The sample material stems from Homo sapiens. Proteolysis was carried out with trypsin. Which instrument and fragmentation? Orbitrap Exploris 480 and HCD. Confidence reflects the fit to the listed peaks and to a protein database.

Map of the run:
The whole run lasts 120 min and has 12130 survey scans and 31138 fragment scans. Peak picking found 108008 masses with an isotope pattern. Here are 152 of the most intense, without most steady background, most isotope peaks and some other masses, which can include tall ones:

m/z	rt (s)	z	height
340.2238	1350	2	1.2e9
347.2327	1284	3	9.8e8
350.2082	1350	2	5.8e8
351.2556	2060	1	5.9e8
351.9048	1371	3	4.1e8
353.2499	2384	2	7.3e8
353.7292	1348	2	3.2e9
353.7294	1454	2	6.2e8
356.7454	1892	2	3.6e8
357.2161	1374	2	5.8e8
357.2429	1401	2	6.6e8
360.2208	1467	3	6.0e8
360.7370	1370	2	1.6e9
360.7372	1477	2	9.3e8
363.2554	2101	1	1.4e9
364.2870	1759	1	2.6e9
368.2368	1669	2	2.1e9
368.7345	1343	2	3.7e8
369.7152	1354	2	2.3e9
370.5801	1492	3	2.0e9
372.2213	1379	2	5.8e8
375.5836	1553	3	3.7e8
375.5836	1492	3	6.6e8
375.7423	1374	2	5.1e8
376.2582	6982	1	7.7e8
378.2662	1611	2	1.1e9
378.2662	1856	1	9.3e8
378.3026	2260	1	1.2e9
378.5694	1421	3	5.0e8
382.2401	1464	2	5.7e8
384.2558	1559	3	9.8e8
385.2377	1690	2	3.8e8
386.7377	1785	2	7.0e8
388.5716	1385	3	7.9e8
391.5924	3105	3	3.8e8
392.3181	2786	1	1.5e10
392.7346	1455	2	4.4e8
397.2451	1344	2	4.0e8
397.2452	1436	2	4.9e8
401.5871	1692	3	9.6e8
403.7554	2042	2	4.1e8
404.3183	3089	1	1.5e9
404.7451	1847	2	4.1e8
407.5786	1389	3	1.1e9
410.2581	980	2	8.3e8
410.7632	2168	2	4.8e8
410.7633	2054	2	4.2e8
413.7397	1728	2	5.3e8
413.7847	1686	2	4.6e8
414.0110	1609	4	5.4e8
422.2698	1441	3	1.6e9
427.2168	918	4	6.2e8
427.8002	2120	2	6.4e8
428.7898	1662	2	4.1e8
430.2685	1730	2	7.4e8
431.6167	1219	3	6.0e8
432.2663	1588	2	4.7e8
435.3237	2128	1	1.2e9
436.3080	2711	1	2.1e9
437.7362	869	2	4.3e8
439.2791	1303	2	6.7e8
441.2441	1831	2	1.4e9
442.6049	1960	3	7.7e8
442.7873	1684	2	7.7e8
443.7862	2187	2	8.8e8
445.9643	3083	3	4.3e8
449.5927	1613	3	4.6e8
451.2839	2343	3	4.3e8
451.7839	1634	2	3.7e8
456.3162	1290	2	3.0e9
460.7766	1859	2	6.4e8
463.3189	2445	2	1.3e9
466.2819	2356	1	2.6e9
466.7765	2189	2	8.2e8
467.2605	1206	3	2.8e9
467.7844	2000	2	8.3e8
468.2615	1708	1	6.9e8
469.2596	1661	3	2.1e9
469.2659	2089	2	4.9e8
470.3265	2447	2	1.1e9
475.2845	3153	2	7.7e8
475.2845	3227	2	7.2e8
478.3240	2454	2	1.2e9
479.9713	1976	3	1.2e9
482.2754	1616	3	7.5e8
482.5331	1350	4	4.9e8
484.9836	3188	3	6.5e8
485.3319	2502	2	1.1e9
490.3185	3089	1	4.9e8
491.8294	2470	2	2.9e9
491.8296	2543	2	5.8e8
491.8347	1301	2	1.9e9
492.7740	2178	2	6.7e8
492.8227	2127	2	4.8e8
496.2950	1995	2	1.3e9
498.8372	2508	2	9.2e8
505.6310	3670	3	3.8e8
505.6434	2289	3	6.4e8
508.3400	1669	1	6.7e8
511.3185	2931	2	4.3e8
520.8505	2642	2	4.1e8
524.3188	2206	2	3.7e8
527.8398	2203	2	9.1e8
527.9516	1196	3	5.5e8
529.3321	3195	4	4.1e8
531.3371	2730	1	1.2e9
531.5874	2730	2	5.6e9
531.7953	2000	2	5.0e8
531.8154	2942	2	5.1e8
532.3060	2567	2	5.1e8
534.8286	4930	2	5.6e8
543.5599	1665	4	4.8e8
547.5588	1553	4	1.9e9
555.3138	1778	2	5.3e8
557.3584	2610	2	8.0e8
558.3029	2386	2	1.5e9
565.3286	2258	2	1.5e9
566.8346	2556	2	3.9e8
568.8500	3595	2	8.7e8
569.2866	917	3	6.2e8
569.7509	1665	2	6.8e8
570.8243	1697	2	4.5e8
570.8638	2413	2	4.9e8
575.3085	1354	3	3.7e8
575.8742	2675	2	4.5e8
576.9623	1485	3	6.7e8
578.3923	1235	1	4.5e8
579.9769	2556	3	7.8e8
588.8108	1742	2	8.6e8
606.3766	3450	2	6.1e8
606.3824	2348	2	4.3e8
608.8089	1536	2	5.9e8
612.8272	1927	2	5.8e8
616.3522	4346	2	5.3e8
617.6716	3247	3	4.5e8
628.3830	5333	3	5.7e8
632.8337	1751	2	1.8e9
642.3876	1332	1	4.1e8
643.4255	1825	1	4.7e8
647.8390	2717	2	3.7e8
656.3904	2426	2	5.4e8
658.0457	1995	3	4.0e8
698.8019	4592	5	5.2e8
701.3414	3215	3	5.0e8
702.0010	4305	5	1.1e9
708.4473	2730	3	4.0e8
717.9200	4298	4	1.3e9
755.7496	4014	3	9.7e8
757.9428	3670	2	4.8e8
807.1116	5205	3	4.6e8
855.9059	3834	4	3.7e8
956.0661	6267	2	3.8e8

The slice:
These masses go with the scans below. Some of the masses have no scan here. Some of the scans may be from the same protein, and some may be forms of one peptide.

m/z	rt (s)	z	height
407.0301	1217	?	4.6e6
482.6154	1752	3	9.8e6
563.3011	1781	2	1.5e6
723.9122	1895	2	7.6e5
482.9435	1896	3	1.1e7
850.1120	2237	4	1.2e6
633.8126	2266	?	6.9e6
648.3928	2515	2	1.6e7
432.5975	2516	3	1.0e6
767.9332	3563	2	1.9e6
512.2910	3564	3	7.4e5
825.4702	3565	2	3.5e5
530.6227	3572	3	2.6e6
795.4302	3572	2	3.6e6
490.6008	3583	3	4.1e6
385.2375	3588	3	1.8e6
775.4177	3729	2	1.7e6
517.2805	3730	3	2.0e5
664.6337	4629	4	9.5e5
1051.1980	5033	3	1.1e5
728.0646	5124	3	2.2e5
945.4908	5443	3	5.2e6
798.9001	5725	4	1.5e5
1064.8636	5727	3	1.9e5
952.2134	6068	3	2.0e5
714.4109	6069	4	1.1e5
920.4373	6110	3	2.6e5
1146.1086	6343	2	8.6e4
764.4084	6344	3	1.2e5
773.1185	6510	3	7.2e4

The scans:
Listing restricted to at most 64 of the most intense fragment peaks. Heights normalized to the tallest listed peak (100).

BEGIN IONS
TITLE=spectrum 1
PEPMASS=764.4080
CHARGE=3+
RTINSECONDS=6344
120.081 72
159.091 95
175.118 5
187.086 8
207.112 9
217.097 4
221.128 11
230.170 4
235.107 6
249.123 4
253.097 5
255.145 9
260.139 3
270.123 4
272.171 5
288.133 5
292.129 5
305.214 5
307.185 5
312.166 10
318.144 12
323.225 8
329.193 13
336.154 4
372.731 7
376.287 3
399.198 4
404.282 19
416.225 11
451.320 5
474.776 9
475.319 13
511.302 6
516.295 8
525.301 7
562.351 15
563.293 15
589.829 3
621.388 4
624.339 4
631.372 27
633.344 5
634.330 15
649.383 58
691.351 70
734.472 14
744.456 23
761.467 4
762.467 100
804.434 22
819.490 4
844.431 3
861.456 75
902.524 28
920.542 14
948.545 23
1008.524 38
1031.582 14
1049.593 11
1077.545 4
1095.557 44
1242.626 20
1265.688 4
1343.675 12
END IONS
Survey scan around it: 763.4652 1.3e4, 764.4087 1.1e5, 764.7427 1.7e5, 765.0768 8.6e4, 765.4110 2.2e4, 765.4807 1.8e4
Fragment matches:
- y1 +R, 175.118
- y2 +P, 272.171
- y3 +G, 329.193
- y4 +S, 416.225
- y5 +F, 563.293
- y6 +A, 634.330
- y7 +G, 691.351
- y8 +L, 804.434
- y9 +G, 861.456
- y10 +F, 1008.524
- y11 +S, 1095.557
- y12 +F, 1242.626
- y13 +T, 1343.675
- b1 +[TMTpro]-V, 404.282
- b2 +A, 475.319
- b3 +S, 562.351
- b4 +S, 649.383
- b5 +L, 762.467
- b6 +W, 948.545
- b7 +T, 1049.593
- y2-NH3, 255.145
- y3-NH3, 312.166
- y4-NH3, 399.198
- y9-NH3, 844.431
- y11-H2O, 1077.545
- b4-H2O, 631.372
- b5-H2O, 744.456
- b7-H2O, 1031.582
- b9-H2O, 1265.688
- a1, 376.287
- a4, 621.388
- a5, 734.472
- FS-CO internal, 207.112
- FS-H2O internal, 217.097
- TF-CO internal, 221.128
- FS internal, 235.107
- TF internal, 249.123
- WT-CO internal, 260.139
- WT-H2O internal, 270.123
- WT internal, 288.133
- SFG internal, 292.129
- TFS-H2O internal, 318.144
- TFS internal, 336.154
- imm(F), 120.081
- imm(W), 159.091
- intact tag, 305.214
Matches:
1. [TMTpro]-VASSLWTFSFGLGAFSGPR (prob. 0.99)
Protein: Amine oxidase [copper-containing] 3 (AOC3, Q16853)

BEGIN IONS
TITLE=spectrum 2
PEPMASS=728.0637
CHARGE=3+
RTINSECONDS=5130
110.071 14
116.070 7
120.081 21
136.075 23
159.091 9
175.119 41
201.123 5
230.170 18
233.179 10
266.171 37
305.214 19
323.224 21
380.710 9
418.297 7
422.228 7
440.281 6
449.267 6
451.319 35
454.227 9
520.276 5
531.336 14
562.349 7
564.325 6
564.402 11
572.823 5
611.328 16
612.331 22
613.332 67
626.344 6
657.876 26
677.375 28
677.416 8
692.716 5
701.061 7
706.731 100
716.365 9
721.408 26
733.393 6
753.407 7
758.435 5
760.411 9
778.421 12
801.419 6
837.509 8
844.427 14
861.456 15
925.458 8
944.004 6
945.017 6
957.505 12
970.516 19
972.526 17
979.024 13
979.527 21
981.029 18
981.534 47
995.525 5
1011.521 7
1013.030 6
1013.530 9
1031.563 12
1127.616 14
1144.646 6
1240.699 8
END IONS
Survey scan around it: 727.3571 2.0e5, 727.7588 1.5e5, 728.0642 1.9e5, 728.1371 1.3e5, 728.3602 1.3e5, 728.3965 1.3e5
Fragment matches:
- y1 +R, 175.119
- y4 +LSR, 531.336
- y4 2+, 266.171
- y6 +SD, 733.393
- y7 +Q, 861.456
- y10 +GLL, 1144.646
- y10 2+, 572.823
- y13 2+ +TM[Oxidation]L, 753.407
- b2 +[TMTpro]-GS, 449.267
- b3 +L, 562.349
- b4 +D, 677.375
- b5 +T, 778.421
- b6 +M[Oxidation], 925.458
- y6-NH3, 716.365
- y7-NH3, 844.427
- y7-H2O 2+, 422.228
- y8-NH3, 957.505
- y10-NH3, 1127.616
- y11-NH3, 1240.699
- y13-CH4SO 2+, 721.408
- b5-H2O, 760.411
- b8-CH4SO, 1031.563
- b16-H2O 2+, 995.525
- prec-CH4SO 3+, 706.731
- intact tag, 305.214
Matches:
1. [TMTpro]-GSLDTM[Oxidation]LGLLQSDLSRR (prob. 0.99)
Protein: Transforming growth factor beta-1-induced transcript 1 protein (TGFB1I1, O43294)

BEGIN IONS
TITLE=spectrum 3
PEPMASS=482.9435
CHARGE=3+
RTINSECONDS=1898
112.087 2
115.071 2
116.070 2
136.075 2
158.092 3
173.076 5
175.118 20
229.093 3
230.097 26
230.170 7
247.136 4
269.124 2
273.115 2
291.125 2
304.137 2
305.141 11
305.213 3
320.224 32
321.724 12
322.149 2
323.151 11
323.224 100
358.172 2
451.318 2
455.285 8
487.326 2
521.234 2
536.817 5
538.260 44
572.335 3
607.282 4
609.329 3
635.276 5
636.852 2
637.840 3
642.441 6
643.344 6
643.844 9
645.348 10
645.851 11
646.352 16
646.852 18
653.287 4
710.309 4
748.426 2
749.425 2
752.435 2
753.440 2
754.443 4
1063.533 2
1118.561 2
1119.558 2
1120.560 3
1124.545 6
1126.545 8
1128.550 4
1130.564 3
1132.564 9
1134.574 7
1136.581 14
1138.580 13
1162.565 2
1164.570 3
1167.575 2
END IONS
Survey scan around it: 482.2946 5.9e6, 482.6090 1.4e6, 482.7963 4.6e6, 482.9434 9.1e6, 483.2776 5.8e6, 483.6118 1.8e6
Fragment matches:
- y1 +R, 175.118
- y4 +YAE, 538.260
- y5 +N[Deamidated], 653.287
- y6 +G, 710.309
- b3 2+ +[TMTpro]-K[TMTpro]GN[Deamidated], 455.285
- b4 2+ +Y, 536.817
- b5 2+ +A, 572.335
- b6 2+ +E, 636.852
- y1-NH3, 158.092
- y3-NH3, 358.172
- y4-NH3, 521.234
- y5-H2O, 635.276
- imm(R-NH3), 112.087
- imm(Y), 136.075
- intact tag, 305.213
Matches:
1. [TMTpro]-K[TMTpro]GN[Deamidated]YAER (prob. 0.99)
Protein: Histone H2A type 1-C (H2AC6, Q93077) (or a close relative)

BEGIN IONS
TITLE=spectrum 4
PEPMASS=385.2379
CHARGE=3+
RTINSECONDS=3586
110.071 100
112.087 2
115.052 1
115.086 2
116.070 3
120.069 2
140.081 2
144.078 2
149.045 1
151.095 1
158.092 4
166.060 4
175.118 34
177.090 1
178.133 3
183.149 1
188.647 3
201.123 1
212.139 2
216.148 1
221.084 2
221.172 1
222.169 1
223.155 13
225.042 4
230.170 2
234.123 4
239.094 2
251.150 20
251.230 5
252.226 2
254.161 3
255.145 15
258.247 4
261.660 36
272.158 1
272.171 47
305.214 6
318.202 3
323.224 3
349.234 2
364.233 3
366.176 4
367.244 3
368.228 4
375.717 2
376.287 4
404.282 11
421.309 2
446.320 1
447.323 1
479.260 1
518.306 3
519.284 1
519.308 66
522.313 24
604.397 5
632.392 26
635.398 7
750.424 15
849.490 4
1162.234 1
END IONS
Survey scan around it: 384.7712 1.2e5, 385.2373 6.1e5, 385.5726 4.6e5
Fragment matches:
- y1 +R, 175.118
- y2 +P, 272.171
- y4 +HL, 522.313
- y4 2+, 261.660
- y5 +L, 635.398
- y5 2+, 318.202
- y6 +D, 750.424
- y6 2+, 375.717
- b1 +[TMTpro]-V, 404.282
- b2 +D, 519.308
- b3 +L, 632.392
- y1-NH3, 158.092
- y2-H2O, 254.161
- y2-NH3, 255.145
- y3-H2O, 367.244
- y3-NH3, 368.228
- a1, 376.287
- a3, 604.397
- LH-CO internal, 223.155
- LH internal, 251.150
- LHL internal, 364.233
- DLH internal, 366.176
- DLHL internal, 479.260
- imm(H), 110.071
- imm(R-NH3), 112.087
- intact tag, 305.214
Matches:
1. [TMTpro]-VDLHLPR (prob. 0.98)
Protein: Serpin B3 (SERPINB3, P29508) (or a close relative)

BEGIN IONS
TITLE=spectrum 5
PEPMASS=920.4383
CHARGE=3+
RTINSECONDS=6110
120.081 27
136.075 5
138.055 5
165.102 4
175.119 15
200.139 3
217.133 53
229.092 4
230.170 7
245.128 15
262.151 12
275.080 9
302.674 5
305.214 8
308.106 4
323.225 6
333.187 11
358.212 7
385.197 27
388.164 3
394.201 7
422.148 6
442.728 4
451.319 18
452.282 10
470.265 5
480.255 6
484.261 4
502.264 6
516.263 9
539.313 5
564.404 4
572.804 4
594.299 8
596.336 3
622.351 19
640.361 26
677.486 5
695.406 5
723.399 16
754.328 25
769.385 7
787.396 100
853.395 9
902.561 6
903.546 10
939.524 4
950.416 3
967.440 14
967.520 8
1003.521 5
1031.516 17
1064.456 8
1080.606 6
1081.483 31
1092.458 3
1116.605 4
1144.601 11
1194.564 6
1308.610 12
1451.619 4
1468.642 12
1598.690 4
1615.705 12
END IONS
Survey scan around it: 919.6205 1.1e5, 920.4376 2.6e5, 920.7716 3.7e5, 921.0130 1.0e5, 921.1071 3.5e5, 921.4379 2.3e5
Fragment matches:
- y1 +R, 175.119
- y2 +S, 262.151
- y3 +A, 333.187
- y4 +F, 480.255
- y5 +N, 594.299
- y6 +C[Carbamidomethyl], 754.328
- y7 +V, 853.395
- y8 +N, 967.440
- y9 +N, 1081.483
- y10 +I, 1194.564
- y11 +N, 1308.610
- y12 +C[Carbamidomethyl], 1468.642
- y13 +F, 1615.705
- b1 +[TMTpro]-F, 452.282
- b2 +S, 539.313
- b3 +T, 640.361
- b4 +M[Oxidation], 787.396
- b6 +PF, 1031.516
- b7 +L, 1144.601
- y8-NH3, 950.416
- y9-NH3, 1064.456
- y12-NH3, 1451.619
- y13-NH3, 1598.690
- b3-H2O, 622.351
- b4-CH4SO, 723.399
- b4-H2O, 769.385
- b6-CH4SO, 967.520
- b7-CH4SO, 1080.606
- a6, 1003.521
- a7, 1116.605
- PF-CO internal, 217.133
- NN internal, 229.092
- PF internal, 245.128
- C[Carbamidomethyl]N internal, 275.080
- FC[Carbamidomethyl] internal, 308.106
- PFL internal, 358.212
- C[Carbamidomethyl]NI internal, 388.164
- FC[Carbamidomethyl]N internal, 422.148
- imm(F), 120.081
- intact tag, 305.214
Matches:
1. [TMTpro]-FSTM[Oxidation]PFLFC[Carbamidomethyl]NINNVC[Carbamidomethyl]NFASR (prob. 0.99)
Protein: Collagen alpha-1(IV) chain (COL4A1, P02462)

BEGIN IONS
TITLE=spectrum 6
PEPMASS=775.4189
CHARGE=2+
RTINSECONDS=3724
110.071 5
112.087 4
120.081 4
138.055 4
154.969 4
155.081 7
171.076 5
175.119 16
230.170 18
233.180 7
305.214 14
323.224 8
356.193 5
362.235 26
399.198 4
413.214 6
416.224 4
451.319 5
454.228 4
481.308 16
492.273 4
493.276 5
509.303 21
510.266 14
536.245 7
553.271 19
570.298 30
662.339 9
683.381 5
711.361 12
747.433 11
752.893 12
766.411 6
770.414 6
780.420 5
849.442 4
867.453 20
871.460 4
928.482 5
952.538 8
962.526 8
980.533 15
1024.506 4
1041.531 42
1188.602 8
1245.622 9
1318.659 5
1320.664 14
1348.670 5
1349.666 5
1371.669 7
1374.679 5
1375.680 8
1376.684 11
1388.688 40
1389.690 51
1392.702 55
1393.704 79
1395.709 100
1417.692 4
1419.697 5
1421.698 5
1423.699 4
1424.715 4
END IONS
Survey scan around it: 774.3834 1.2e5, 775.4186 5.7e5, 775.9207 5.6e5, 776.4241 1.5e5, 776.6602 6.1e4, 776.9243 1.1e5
Fragment matches:
- y1 +R, 175.119
- y4 +PSG, 416.224
- y6 +PG, 570.298
- y7 +L, 683.381
- y8 +S, 770.414
- y9 +T, 871.460
- y10 +G, 928.482
- y11 +P[Oxidation], 1041.531
- y12 +F, 1188.602
- b1 +[TMTpro]-G, 362.235
- b2 +F, 509.303
- b5 +P[Oxidation]GT, 780.420
- b6 +S, 867.453
- b7 +L, 980.533
- y4-NH3, 399.198
- y6-NH3, 553.271
- y11-NH3, 1024.506
- b6-H2O, 849.442
- b7-H2O, 962.526
- a2, 481.308
- a7, 952.538
- prec-H2O 2+, 766.411
- imm(R-NH3), 112.087
- imm(F), 120.081
- intact tag, 305.214
Matches:
1. [TMTpro]-GFP[Oxidation]GTSLPGPSGR (prob. 0.90)
Protein: Collagen alpha-1(IV) chain (COL4A1, P02462)

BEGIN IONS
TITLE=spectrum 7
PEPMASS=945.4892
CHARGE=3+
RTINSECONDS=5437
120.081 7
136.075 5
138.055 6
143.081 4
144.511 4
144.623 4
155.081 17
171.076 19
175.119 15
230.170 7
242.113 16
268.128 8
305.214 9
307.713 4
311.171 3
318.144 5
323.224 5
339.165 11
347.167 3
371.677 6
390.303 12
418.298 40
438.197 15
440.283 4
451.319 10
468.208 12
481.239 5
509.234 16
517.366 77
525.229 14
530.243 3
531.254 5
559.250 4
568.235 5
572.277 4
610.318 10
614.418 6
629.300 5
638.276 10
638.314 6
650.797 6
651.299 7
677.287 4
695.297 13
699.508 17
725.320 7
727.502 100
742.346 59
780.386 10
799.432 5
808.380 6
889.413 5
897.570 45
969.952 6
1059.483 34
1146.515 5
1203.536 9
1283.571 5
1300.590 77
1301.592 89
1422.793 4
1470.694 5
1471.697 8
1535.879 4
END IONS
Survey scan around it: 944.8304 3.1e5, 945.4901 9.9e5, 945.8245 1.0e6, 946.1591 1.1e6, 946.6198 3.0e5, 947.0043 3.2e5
Fragment matches:
- y1 +R, 175.119
- y3 +GD, 347.167
- y5 +PQ, 572.277
- y6 +G, 629.300
- y7 +P[Oxidation], 742.346
- y7 2+, 371.677
- y8 +F, 889.413
- y10 +P[Oxidation]G, 1059.483
- y10 2+, 530.243
- y11 +S, 1146.515
- y12 +G, 1203.536
- y13 +P, 1300.590
- y13 2+, 650.797
- y15 +GL, 1470.694
- b1 +[TMTpro]-I, 418.298
- b2 +V, 517.366
- b3 +P, 614.418
- b4 +L, 727.502
- b6 +P[Oxidation]G, 897.570
- y7-NH3, 725.320
- y13-NH3, 1283.571
- a1, 390.303
- a4, 699.508
- P[Oxidation]G-CO internal, 143.081
- GP internal, 155.081
- P[Oxidation]G internal, 171.076
- P[Oxidation]GA internal, 242.113
- P[Oxidation]GP internal, 268.128
- P[Oxidation]GF internal, 318.144
- PP[Oxidation]GA internal, 339.165
- P[Oxidation]GPP[Oxidation]G internal, 438.197
- PP[Oxidation]GAE internal, 468.208
- P[Oxidation]GPP[Oxidation]GA internal, 509.234
- PP[Oxidation]GAEG internal, 525.229
- PGSP[Oxidation]GF internal, 559.250
- P[Oxidation]GPQGD internal, 568.235
- imm(F), 120.081
- intact tag, 305.214
- y13 2+ iso1, 651.299
- y13 iso1, 1301.592
- y15 iso1, 1471.697
Matches:
1. [TMTpro]-IVPLP[Oxidation]GPP[Oxidation]GAEGLPGSP[Oxidation]GFP[Oxidation]GPQGDR (prob. 0.70)
2. none of these (prob. 0.30)
Protein: Collagen alpha-1(IV) chain (COL4A1, P02462), if the peptide is right

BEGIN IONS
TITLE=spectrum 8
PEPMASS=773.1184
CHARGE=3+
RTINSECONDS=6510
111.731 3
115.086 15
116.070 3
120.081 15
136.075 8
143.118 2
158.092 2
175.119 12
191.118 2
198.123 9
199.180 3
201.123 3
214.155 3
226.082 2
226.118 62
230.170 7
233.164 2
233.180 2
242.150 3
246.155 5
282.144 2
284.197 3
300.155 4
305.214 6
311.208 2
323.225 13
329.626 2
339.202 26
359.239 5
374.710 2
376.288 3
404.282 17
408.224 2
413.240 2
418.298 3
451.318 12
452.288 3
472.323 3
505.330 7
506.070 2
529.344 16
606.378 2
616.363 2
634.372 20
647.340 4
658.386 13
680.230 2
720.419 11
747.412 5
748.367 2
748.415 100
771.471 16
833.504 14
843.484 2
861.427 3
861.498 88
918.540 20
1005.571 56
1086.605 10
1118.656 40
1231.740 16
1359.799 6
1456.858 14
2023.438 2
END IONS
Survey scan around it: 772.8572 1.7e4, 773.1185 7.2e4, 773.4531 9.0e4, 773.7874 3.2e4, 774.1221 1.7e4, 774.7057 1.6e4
Fragment matches:
- y1 +R, 175.119
- y2 +A, 246.155
- y3 +I, 359.239
- y4 +I, 472.323
- y5 +G, 529.344
- y6 +E, 658.386
- y7 +I, 771.471
- y8 +F, 918.540
- y9 +S, 1005.571
- y10 +I, 1118.656
- y11 +I, 1231.740
- y12 +Q, 1359.799
- y13 +P, 1456.858
- b1 +[TMTpro]-V, 404.282
- b2 +T, 505.330
- b3 +E, 634.372
- b4 +N, 748.415
- b5 +I, 861.498
- b7 +PQ, 1086.605
- y1-NH3, 158.092
- y13-NH3 2+, 720.419
- b5-H2O, 843.484
- a1, 376.288
- a3, 606.378
- a5, 833.504
- PQ-CO internal, 198.123
- IS internal, 201.123
- QI-CO internal, 214.155
- PQ internal, 226.118
- QI internal, 242.150
- IEG-H2O internal, 282.144
- GII internal, 284.197
- IEG internal, 300.155
- IPQ internal, 339.202
- IEGI internal, 413.240
- IPQI internal, 452.288
- imm(F), 120.081
- intact tag, 305.214
Matches:
1. [TMTpro]-VTENIPQIISFIEGIIAR (prob. 0.99)
Protein: Probable cysteine--tRNA ligase, mitochondrial (CARS2, Q9HA77)

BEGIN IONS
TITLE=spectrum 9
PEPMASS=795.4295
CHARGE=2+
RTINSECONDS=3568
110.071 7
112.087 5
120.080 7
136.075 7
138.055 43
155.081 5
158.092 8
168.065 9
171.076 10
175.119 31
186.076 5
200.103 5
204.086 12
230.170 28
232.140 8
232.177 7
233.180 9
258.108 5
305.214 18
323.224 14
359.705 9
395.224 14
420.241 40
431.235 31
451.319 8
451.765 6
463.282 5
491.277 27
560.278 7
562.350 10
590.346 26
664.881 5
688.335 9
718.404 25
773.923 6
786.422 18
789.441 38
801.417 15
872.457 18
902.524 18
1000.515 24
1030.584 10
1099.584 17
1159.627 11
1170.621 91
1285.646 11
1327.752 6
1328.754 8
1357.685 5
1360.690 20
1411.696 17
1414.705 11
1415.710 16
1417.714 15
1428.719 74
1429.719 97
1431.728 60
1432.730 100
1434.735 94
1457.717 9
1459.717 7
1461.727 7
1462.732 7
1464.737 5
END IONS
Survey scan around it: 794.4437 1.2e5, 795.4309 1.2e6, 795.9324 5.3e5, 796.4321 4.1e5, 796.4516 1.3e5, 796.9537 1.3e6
Fragment matches:
- y1 +R, 175.119
- y2 +G, 232.140
- y4 +AQ, 431.235
- y5 +E, 560.278
- y6 +Q, 688.335
- y7 +L, 801.417
- y8 +A, 872.457
- y9 +Q, 1000.515
- y10 +V, 1099.584
- y11 +A, 1170.621
- b1 +[TMTpro]-D, 420.241
- b2 +A, 491.277
- b3 +V, 590.346
- b4 +Q, 718.404
- b5 +A, 789.441
- b6 +L, 902.524
- b7 +Q, 1030.584
- b8 +E, 1159.627
- y1-NH3, 158.092
- a2, 463.282
- a3, 562.350
- prec-H2O 2+, 786.422
- imm(R-NH3), 112.087
- intact tag, 305.214
Matches:
1. [TMTpro]-DAVQALQEAQGR (prob. 0.99)
Protein: C-type lectin domain family 11 member A (CLEC11A, Q9Y240)

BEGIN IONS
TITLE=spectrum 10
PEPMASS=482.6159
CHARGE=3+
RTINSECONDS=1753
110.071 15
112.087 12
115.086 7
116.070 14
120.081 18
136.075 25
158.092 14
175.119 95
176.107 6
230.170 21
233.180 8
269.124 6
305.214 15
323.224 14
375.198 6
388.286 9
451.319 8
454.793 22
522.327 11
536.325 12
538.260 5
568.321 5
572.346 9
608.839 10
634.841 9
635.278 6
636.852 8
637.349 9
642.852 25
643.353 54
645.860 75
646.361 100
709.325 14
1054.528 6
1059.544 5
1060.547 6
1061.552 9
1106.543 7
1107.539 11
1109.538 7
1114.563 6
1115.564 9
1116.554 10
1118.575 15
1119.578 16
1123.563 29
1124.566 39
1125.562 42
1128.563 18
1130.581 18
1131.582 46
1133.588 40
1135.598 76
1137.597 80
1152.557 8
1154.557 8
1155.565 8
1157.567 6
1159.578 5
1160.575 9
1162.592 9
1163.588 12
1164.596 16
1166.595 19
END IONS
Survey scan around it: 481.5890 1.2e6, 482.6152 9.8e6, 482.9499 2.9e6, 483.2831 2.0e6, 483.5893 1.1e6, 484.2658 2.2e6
Compared with scan 3, this peptide measures about 0.98 Da lighter. Shared peaks include that scan's y1 and y4. Moved by the same mass, divided by the ion's charge: that scan's b3 2+ to 454.793, b4 2+ to 536.325, y6 to 709.325.
Fragment matches:
- y1 +R, 175.119
- y3 +AE, 375.198
- y4 +Y, 538.260
- y6 +GN, 709.325
- b3 2+ +[TMTpro]-K[TMTpro]GN, 454.793
- b4 2+ +Y, 536.325
- y1-NH3, 158.092
- y5-NH3, 635.278
- imm(R-NH3), 112.087
- imm(Y), 136.075
- intact tag, 305.214
Matches:
1. [TMTpro]-K[TMTpro]GNYAER (prob. 0.95)
Protein: Histone H2A type 1-C (H2AC6, Q93077) (or a close relative)

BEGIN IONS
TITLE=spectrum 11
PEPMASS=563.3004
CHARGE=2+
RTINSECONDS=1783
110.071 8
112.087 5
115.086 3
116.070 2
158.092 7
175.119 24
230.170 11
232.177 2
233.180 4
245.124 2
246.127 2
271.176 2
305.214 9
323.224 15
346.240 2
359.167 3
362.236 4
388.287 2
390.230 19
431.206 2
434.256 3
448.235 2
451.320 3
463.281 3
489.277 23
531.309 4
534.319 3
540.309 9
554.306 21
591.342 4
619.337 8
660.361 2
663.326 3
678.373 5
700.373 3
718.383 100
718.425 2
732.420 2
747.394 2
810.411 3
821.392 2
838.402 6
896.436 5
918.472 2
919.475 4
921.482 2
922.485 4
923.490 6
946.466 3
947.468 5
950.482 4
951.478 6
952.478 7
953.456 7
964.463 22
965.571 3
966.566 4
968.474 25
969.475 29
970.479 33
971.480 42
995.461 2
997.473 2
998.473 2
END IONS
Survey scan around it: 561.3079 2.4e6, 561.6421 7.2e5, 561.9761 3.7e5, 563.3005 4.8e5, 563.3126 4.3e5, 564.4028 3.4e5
Fragment matches:
- y1 +R, 175.119
- y3 +C[Carbamidomethyl]L, 448.235
- y6 +AGS, 663.326
- b1 +[TMTpro]-G, 362.236
- b2 +T, 463.281
- b3 +A, 534.319
- b4 +G, 591.342
- b5 +S, 678.373
- b6 +C[Carbamidomethyl], 838.402
- b7 +L, 951.478
- y1-NH3, 158.092
- y2-NH3, 271.176
- y3-NH3, 431.206
- b5-H2O, 660.361
- a6, 810.411
- a7, 923.490
- imm(R-NH3), 112.087
- intact tag, 305.214
- b7 iso1, 952.478
Matches:
1. [TMTpro]-GTAGSC[Carbamidomethyl]LR (prob. 0.99)
Protein: Collagen alpha-1(IV) chain (COL4A1, P02462) (or a close relative)

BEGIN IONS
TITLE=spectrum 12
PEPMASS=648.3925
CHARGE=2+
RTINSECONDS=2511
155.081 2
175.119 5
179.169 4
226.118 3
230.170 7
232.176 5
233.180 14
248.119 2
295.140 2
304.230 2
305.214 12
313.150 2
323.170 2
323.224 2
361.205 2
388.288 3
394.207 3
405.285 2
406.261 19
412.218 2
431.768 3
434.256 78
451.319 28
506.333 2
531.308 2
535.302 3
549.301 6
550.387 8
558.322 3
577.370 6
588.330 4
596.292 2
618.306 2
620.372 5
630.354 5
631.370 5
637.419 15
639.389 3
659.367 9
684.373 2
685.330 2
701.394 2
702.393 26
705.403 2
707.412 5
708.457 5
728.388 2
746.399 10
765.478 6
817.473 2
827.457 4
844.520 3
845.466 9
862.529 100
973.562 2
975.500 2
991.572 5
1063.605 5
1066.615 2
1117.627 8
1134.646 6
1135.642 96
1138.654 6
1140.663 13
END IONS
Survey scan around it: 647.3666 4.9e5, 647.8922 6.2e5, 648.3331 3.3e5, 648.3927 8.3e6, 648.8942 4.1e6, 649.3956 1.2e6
Fragment matches:
- y1 +K[TMTpro], 451.319
- y2 +V, 550.387
- y3 +S, 637.419
- y4 +A, 708.457
- y5 +G, 765.478
- y6 +P, 862.529
- y6 2+, 431.768
- b1 +[TMTpro]-Q[Deamidated], 434.256
- b2 +P, 531.308
- b3 +G, 588.330
- b4 +A, 659.367
- b5 +S, 746.399
- b6 +V, 845.466
- y6-H2O, 844.520
- b5-H2O, 728.388
- b6-H2O, 827.457
- a1, 406.261
- a4, 631.370
- a6, 817.473
- prec-H2O 2+, 639.389
- PG internal, 155.081
- PGA internal, 226.118
- PGAS internal, 313.150
- PGASV internal, 412.218
- intact tag, 305.214
Matches:
1. [TMTpro]-Q[Deamidated]PGASVK[TMTpro] (prob. 0.99)
Protein: Probable non-functional immunoglobulin heavy variable 7-81 (IGHV7-81, A0A0B4J1V7)

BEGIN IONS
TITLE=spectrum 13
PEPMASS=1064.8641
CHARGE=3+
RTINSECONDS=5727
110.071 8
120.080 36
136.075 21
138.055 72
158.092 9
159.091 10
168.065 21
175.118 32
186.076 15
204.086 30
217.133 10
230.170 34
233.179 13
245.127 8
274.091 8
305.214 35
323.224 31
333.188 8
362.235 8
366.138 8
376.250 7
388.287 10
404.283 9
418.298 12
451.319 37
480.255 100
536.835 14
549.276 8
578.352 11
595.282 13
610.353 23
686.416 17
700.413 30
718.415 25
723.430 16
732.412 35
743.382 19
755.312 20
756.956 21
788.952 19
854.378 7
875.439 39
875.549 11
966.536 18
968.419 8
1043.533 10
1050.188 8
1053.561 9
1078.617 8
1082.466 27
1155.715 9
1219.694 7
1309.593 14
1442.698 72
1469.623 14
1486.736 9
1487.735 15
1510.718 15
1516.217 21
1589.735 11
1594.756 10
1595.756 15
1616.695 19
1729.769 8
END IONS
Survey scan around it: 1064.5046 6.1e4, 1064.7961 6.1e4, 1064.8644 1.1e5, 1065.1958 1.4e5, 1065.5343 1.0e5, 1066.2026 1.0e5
Compared with scan 5, this peptide measures about 433.28 Da heavier. The peaks in common include that scan's y1, y3 and y4.
Fragment matches:
- y1 +R, 175.118
- y3 +AS, 333.188
- y4 +F, 480.255
- y5 +N[Deamidated], 595.282
- y6 +C[Carbamidomethyl], 755.312
- y7 +V, 854.378
- y8 +N, 968.419
- y9 +N, 1082.466
- y11 +NI, 1309.593
- y12 +C[Carbamidomethyl], 1469.623
- y13 +F, 1616.695
- y14 +L, 1729.769
- b4 2+, 536.835
- b5 +M[Oxidation], 1219.694
- b5 2+, 610.353
- b7 2+ +PF, 732.412
- b8 2+ +L, 788.952
- y1-NH3, 158.092
- y2-NH3, 245.127
- prec-CH4SO 3+, 1043.533
- imm(F), 120.080
- intact tag, 305.214
Matches:
1. [TMTpro]-K[TMTpro]FSTM[Oxidation]PFLFC[Carbamidomethyl]NINNVC[Carbamidomethyl]N[Deamidated]FASR (prob. 0.99)
Protein: Collagen alpha-1(IV) chain (COL4A1, P02462)

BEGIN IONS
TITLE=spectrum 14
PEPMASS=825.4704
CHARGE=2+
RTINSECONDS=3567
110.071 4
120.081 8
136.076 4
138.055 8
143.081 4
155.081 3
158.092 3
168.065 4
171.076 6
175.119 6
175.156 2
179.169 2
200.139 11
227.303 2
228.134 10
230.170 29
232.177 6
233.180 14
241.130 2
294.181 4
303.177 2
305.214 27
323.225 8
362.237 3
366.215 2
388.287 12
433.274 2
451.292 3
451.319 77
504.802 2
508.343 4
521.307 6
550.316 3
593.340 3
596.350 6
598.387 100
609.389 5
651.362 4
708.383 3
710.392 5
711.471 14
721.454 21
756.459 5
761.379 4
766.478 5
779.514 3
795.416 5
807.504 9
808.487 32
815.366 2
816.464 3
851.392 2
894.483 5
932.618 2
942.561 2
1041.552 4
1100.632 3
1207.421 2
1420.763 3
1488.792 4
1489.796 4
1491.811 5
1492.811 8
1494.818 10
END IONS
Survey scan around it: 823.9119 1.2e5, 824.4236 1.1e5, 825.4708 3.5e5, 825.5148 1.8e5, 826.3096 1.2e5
Fragment matches:
- y1 +K[TMTpro], 451.319
- y2 +G, 508.343
- y3 +T, 609.389
- y4 +F, 756.459
- y6 +SV, 942.561
- y8 +TG, 1100.632
- b3 +[TMTpro]-SSA, 550.316
- b4 +T, 651.362
- b5 +G, 708.383
- b6 +S, 795.416
- b7 +V, 894.483
- b8 +F, 1041.552
- prec-H2O 2+, 816.464
- imm(F), 120.081
- intact tag, 305.214
Matches:
1. [TMTpro]-SSATGSVFTGK[TMTpro] (prob. 0.99)
Protein: Trans-3-hydroxy-L-proline dehydratase (L3HYPDH, Q96EM0)

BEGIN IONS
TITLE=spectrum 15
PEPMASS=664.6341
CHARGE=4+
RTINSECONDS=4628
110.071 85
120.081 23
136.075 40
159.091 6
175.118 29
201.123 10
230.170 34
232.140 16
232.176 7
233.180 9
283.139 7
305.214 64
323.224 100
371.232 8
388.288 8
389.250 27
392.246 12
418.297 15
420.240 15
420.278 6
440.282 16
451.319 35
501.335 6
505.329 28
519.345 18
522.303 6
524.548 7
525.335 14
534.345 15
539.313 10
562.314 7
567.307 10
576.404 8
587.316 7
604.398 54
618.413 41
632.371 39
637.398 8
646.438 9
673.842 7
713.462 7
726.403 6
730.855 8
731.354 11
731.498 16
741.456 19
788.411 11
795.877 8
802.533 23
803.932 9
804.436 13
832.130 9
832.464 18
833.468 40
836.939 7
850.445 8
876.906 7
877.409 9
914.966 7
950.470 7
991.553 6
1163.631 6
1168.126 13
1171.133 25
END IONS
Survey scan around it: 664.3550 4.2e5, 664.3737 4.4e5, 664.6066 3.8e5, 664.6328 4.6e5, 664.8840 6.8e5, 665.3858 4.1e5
Fragment matches:
- y1 +R, 175.118
- y3 +TL, 389.250
- y6 2+ +LK[TMTpro]D, 525.335
- y11 2+, 836.939
- b8 2+, 803.932
- imm(F), 120.081
- imm(Y), 136.075
- intact tag, 305.214
- b8 2+ iso1, 804.436
Matches:
1. [TMTpro]-FK[TMTpro]VEESYDLK[TMTpro]DTLR (prob. 0.90)
Protein: Serpin B3 (SERPINB3, P29508)

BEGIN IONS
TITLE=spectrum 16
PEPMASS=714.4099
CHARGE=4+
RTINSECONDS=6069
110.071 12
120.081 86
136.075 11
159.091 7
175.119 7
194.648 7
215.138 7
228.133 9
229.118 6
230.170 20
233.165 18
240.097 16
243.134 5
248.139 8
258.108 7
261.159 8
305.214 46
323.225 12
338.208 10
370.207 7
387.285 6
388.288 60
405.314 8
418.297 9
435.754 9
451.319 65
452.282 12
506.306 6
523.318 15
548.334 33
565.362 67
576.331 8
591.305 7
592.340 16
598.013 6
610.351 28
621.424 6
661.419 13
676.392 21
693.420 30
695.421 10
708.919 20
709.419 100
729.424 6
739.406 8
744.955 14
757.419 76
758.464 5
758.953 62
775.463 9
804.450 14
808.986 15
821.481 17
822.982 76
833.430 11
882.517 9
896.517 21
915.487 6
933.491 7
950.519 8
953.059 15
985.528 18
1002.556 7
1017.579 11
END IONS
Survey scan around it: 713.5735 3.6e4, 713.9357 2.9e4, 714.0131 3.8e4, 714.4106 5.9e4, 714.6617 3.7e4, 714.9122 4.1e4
Fragment matches:
- y1 +K[TMTpro], 451.319
- y2 +N, 565.362
- y3 +Q, 693.420
- y4 +Q, 821.481
- y5 +E, 950.519
- b1 +[TMTpro]-F, 452.282
- b2 +A, 523.318
- b3 +S, 610.351
- b4 +F, 757.419
- b6 +ID, 985.528
- b7 2+ +K[TMTpro], 709.419
- b8 2+ +V, 758.953
- b9 2+ +Q, 822.982
- b10 2+ +F, 896.517
- b11 2+ +L, 953.059
- b12 2+ +E, 1017.579
- y2-NH3, 548.334
- y3-NH3, 676.392
- y4-NH3, 804.450
- y5-NH3, 933.491
- b3-H2O, 592.340
- b4-H2O, 739.406
- a4, 729.424
- LE-CO internal, 215.138
- VQ internal, 228.133
- ID internal, 229.118
- FI-CO internal, 233.165
- EQ-H2O internal, 240.097
- LE internal, 243.134
- EQ internal, 258.108
- FI internal, 261.159
- IDK[TMTpro] internal, 661.419
- DK[TMTpro]VQ internal, 775.463
- imm(F), 120.081
- intact tag, 305.214
Matches:
1. [TMTpro]-FASFIDK[TMTpro]VQFLEQQNK[TMTpro] (prob. 0.99)
Protein: Keratin, type II cytoskeletal 4 (KRT4, P19013) (or a close relative), a common contaminant

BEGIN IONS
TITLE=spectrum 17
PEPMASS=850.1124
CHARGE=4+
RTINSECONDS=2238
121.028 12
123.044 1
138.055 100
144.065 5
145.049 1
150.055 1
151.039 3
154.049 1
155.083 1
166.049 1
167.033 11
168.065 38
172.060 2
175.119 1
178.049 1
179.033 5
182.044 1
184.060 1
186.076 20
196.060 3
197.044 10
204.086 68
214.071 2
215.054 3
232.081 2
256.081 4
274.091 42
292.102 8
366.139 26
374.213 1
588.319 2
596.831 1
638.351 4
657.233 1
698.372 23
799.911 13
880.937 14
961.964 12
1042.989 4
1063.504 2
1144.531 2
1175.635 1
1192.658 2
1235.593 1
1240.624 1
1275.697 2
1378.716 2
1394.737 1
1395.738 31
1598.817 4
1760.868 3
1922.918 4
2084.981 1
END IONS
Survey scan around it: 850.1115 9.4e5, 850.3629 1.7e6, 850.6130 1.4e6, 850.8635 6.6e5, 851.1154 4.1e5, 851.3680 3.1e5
Fragment matches:
- y1 +R, 175.119
- y3 +QA, 374.213
- ox HexNAc fragment, 138.055
- ox HexNAc fragment, 144.065
- ox HexNAc-2H2O, 168.065
- ox HexNAc-H2O, 186.076
- ox HexNAc, 204.086
- ox NeuAc-H2O, 274.091
- ox NeuAc, 292.102
- ox HexHexNAc, 366.139
- Y0 2+, 596.831
- ox HexHexNAcNeuAc, 657.233
- Y1 2+, 698.372
- Y2 2+, 799.911
- Y3 2+, 880.937
- Y4 2+, 961.964
- Y5 2+, 1042.989
- Y0, 1192.658
- Y1, 1395.738
- Y2, 1598.817
- Y3, 1760.868
- Y4, 1922.918
- Y5, 2084.981
Matches:
1. [TMTpro]-N[Glycan:HexNAc4Hex5NeuAc2]VTAEQAR (prob. 0.90)
Protein: Coagulation factor XII (F12, P00748)

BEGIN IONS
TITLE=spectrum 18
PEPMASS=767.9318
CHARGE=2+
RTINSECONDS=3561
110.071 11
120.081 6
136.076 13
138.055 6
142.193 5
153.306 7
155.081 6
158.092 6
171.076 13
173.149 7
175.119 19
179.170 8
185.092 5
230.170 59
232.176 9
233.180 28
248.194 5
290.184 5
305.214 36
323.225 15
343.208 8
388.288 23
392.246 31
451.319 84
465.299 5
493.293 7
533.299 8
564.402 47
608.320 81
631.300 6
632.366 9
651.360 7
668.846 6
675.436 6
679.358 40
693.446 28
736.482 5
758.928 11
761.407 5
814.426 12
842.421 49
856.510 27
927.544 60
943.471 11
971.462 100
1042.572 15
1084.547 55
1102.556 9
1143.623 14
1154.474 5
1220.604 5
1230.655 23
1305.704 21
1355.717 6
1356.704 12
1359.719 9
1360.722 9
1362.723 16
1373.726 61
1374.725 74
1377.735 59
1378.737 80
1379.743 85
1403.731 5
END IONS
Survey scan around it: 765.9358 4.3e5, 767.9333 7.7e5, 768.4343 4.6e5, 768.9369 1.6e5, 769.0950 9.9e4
Fragment matches:
- y1 +K[TMTpro], 451.319
- y2 +L, 564.402
- y3 +E, 693.446
- y4 +Y, 856.510
- y5 +A, 927.544
- y6 +D, 1042.572
- y7 +T, 1143.623
- b1 +[TMTpro]-S, 392.246
- b2 +T, 493.293
- b3 +D, 608.320
- b4 +A, 679.358
- b5 +Y, 842.421
- b6 +E, 971.462
- b7 +L, 1084.547
- y3-H2O, 675.436
- a2, 465.299
- a4, 651.360
- a5, 814.426
- a6, 943.471
- prec-H2O 2+, 758.928
- imm(Y), 136.076
- intact tag, 305.214
Matches:
1. [TMTpro]-STDAYELK[TMTpro] (prob. 0.99)
Protein: Serpin B3 (SERPINB3, P29508) (or a close relative)

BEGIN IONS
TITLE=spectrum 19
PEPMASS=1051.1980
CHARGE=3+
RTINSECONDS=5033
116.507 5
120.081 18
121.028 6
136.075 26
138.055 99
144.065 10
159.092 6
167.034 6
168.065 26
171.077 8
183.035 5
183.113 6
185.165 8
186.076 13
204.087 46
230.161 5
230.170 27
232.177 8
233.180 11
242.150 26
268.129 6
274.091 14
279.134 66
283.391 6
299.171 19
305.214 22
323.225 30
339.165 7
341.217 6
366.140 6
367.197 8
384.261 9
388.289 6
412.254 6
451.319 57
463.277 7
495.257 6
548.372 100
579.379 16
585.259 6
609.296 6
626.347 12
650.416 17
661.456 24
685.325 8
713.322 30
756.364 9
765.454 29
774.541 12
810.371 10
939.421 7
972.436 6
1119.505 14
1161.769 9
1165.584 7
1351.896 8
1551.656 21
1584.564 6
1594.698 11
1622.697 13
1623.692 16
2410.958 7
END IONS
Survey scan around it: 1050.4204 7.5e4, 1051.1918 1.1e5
Fragment matches:
- y1 +K[TMTpro], 451.319
- y2 +P, 548.372
- y3 +I, 661.456
- y4 +I, 774.541
- y11 2+, 765.454
- b5, 585.259
- b6 +Q, 713.322
- b7 +P, 810.371
- b10 +PPD, 1119.505
- b14, 1551.656
- b15 +A, 1622.697
- a6, 685.325
- a15, 1594.698
- PPAT internal, 367.197
- PPATQ internal, 495.257
- PPATQN internal, 609.296
- imm(F), 120.081
- intact tag, 305.214
- b15 iso1, 1623.692
Matches:
1. [Acetyl]-AEGERQPPPDSSEEAPPATQNFIIPK[TMTpro] (prob. 0.90)
Protein: Isoform 1 of Serine/threonine-protein phosphatase 2A activator (PTPA, Q15257-2) (or a close relative)

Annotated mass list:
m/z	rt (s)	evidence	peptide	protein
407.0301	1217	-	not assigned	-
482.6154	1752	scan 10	[TMTpro]-K[TMTpro]GNYAER	H2AC6 (or a close relative)
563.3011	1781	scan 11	[TMTpro]-GTAGSC[Carbamidomethyl]LR	COL4A1 (or a close relative)
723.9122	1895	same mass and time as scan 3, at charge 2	[TMTpro]-K[TMTpro]GN[Deamidated]YAER	H2AC6 (or a close relative)
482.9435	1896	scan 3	[TMTpro]-K[TMTpro]GN[Deamidated]YAER	H2AC6 (or a close relative)
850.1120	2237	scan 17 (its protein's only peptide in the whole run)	[TMTpro]-N[Glycan:HexNAc4Hex5NeuAc2]VTAEQAR	F12 (rests on one peptide)
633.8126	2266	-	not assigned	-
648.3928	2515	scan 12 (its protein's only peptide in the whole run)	[TMTpro]-Q[Deamidated]PGASVK[TMTpro]	IGHV7-81 (rests on one peptide)
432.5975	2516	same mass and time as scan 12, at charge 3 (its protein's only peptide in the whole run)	[TMTpro]-Q[Deamidated]PGASVK[TMTpro]	IGHV7-81 (rests on one peptide)
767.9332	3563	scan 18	[TMTpro]-STDAYELK[TMTpro]	SERPINB3 (or a close relative)
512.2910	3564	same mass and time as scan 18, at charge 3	[TMTpro]-STDAYELK[TMTpro]	SERPINB3 (or a close relative)
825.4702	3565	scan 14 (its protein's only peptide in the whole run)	[TMTpro]-SSATGSVFTGK[TMTpro]	L3HYPDH (rests on one peptide)
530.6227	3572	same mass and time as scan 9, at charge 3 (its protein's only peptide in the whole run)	[TMTpro]-DAVQALQEAQGR	CLEC11A (rests on one peptide)
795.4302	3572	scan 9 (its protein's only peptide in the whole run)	[TMTpro]-DAVQALQEAQGR	CLEC11A (rests on one peptide)
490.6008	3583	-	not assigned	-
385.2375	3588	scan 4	[TMTpro]-VDLHLPR	SERPINB3 (or a close relative)
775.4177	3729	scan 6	[TMTpro]-GFP[Oxidation]GTSLPGPSGR	COL4A1
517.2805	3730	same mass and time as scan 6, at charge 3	[TMTpro]-GFP[Oxidation]GTSLPGPSGR	COL4A1
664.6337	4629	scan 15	[TMTpro]-FK[TMTpro]VEESYDLK[TMTpro]DTLR	SERPINB3
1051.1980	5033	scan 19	[Acetyl]-AEGERQPPPDSSEEAPPATQNFIIPK[TMTpro]	PTPA (or a close relative)
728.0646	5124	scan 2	[TMTpro]-GSLDTM[Oxidation]LGLLQSDLSRR	TGFB1I1
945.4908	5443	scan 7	[TMTpro]-IVPLP[Oxidation]GPP[Oxidation]GAEGLPGSP[Oxidation]GFP[Oxidation]GPQGDR (uncertain)	COL4A1, if the peptide is right
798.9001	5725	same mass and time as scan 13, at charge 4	[TMTpro]-K[TMTpro]FSTM[Oxidation]PFLFC[Carbamidomethyl]NINNVC[Carbamidomethyl]N[Deamidated]FASR	COL4A1
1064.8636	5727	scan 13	[TMTpro]-K[TMTpro]FSTM[Oxidation]PFLFC[Carbamidomethyl]NINNVC[Carbamidomethyl]N[Deamidated]FASR	COL4A1
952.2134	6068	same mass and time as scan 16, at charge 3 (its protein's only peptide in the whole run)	[TMTpro]-FASFIDK[TMTpro]VQFLEQQNK[TMTpro]	KRT4 (or a close relative), a contaminant (rests on one peptide)
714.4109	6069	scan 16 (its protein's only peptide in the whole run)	[TMTpro]-FASFIDK[TMTpro]VQFLEQQNK[TMTpro]	KRT4 (or a close relative), a contaminant (rests on one peptide)
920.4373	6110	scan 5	[TMTpro]-FSTM[Oxidation]PFLFC[Carbamidomethyl]NINNVC[Carbamidomethyl]NFASR	COL4A1
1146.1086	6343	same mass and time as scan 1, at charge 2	[TMTpro]-VASSLWTFSFGLGAFSGPR	AOC3
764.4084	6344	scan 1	[TMTpro]-VASSLWTFSFGLGAFSGPR	AOC3
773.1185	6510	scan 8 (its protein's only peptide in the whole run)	[TMTpro]-VTENIPQIISFIEGIIAR	CARS2 (rests on one peptide)

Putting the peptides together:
- Scans 4, 15 and 18: 3 peptides of Serpin B3 (SERPINB3, P29508). These scans cover residues 95-102 and 280-300 of its 390 residues. 2 of the peptides could also come from a close relative.
- Scans 5, 6, 11 and 13: 4 peptides of Collagen alpha-1(IV) chain (COL4A1, P02462). These scans cover residues 397-409 and 1488-1516 of its 1669 residues. 1 of the peptides could also come from a close relative. Scan 7 may belong here too.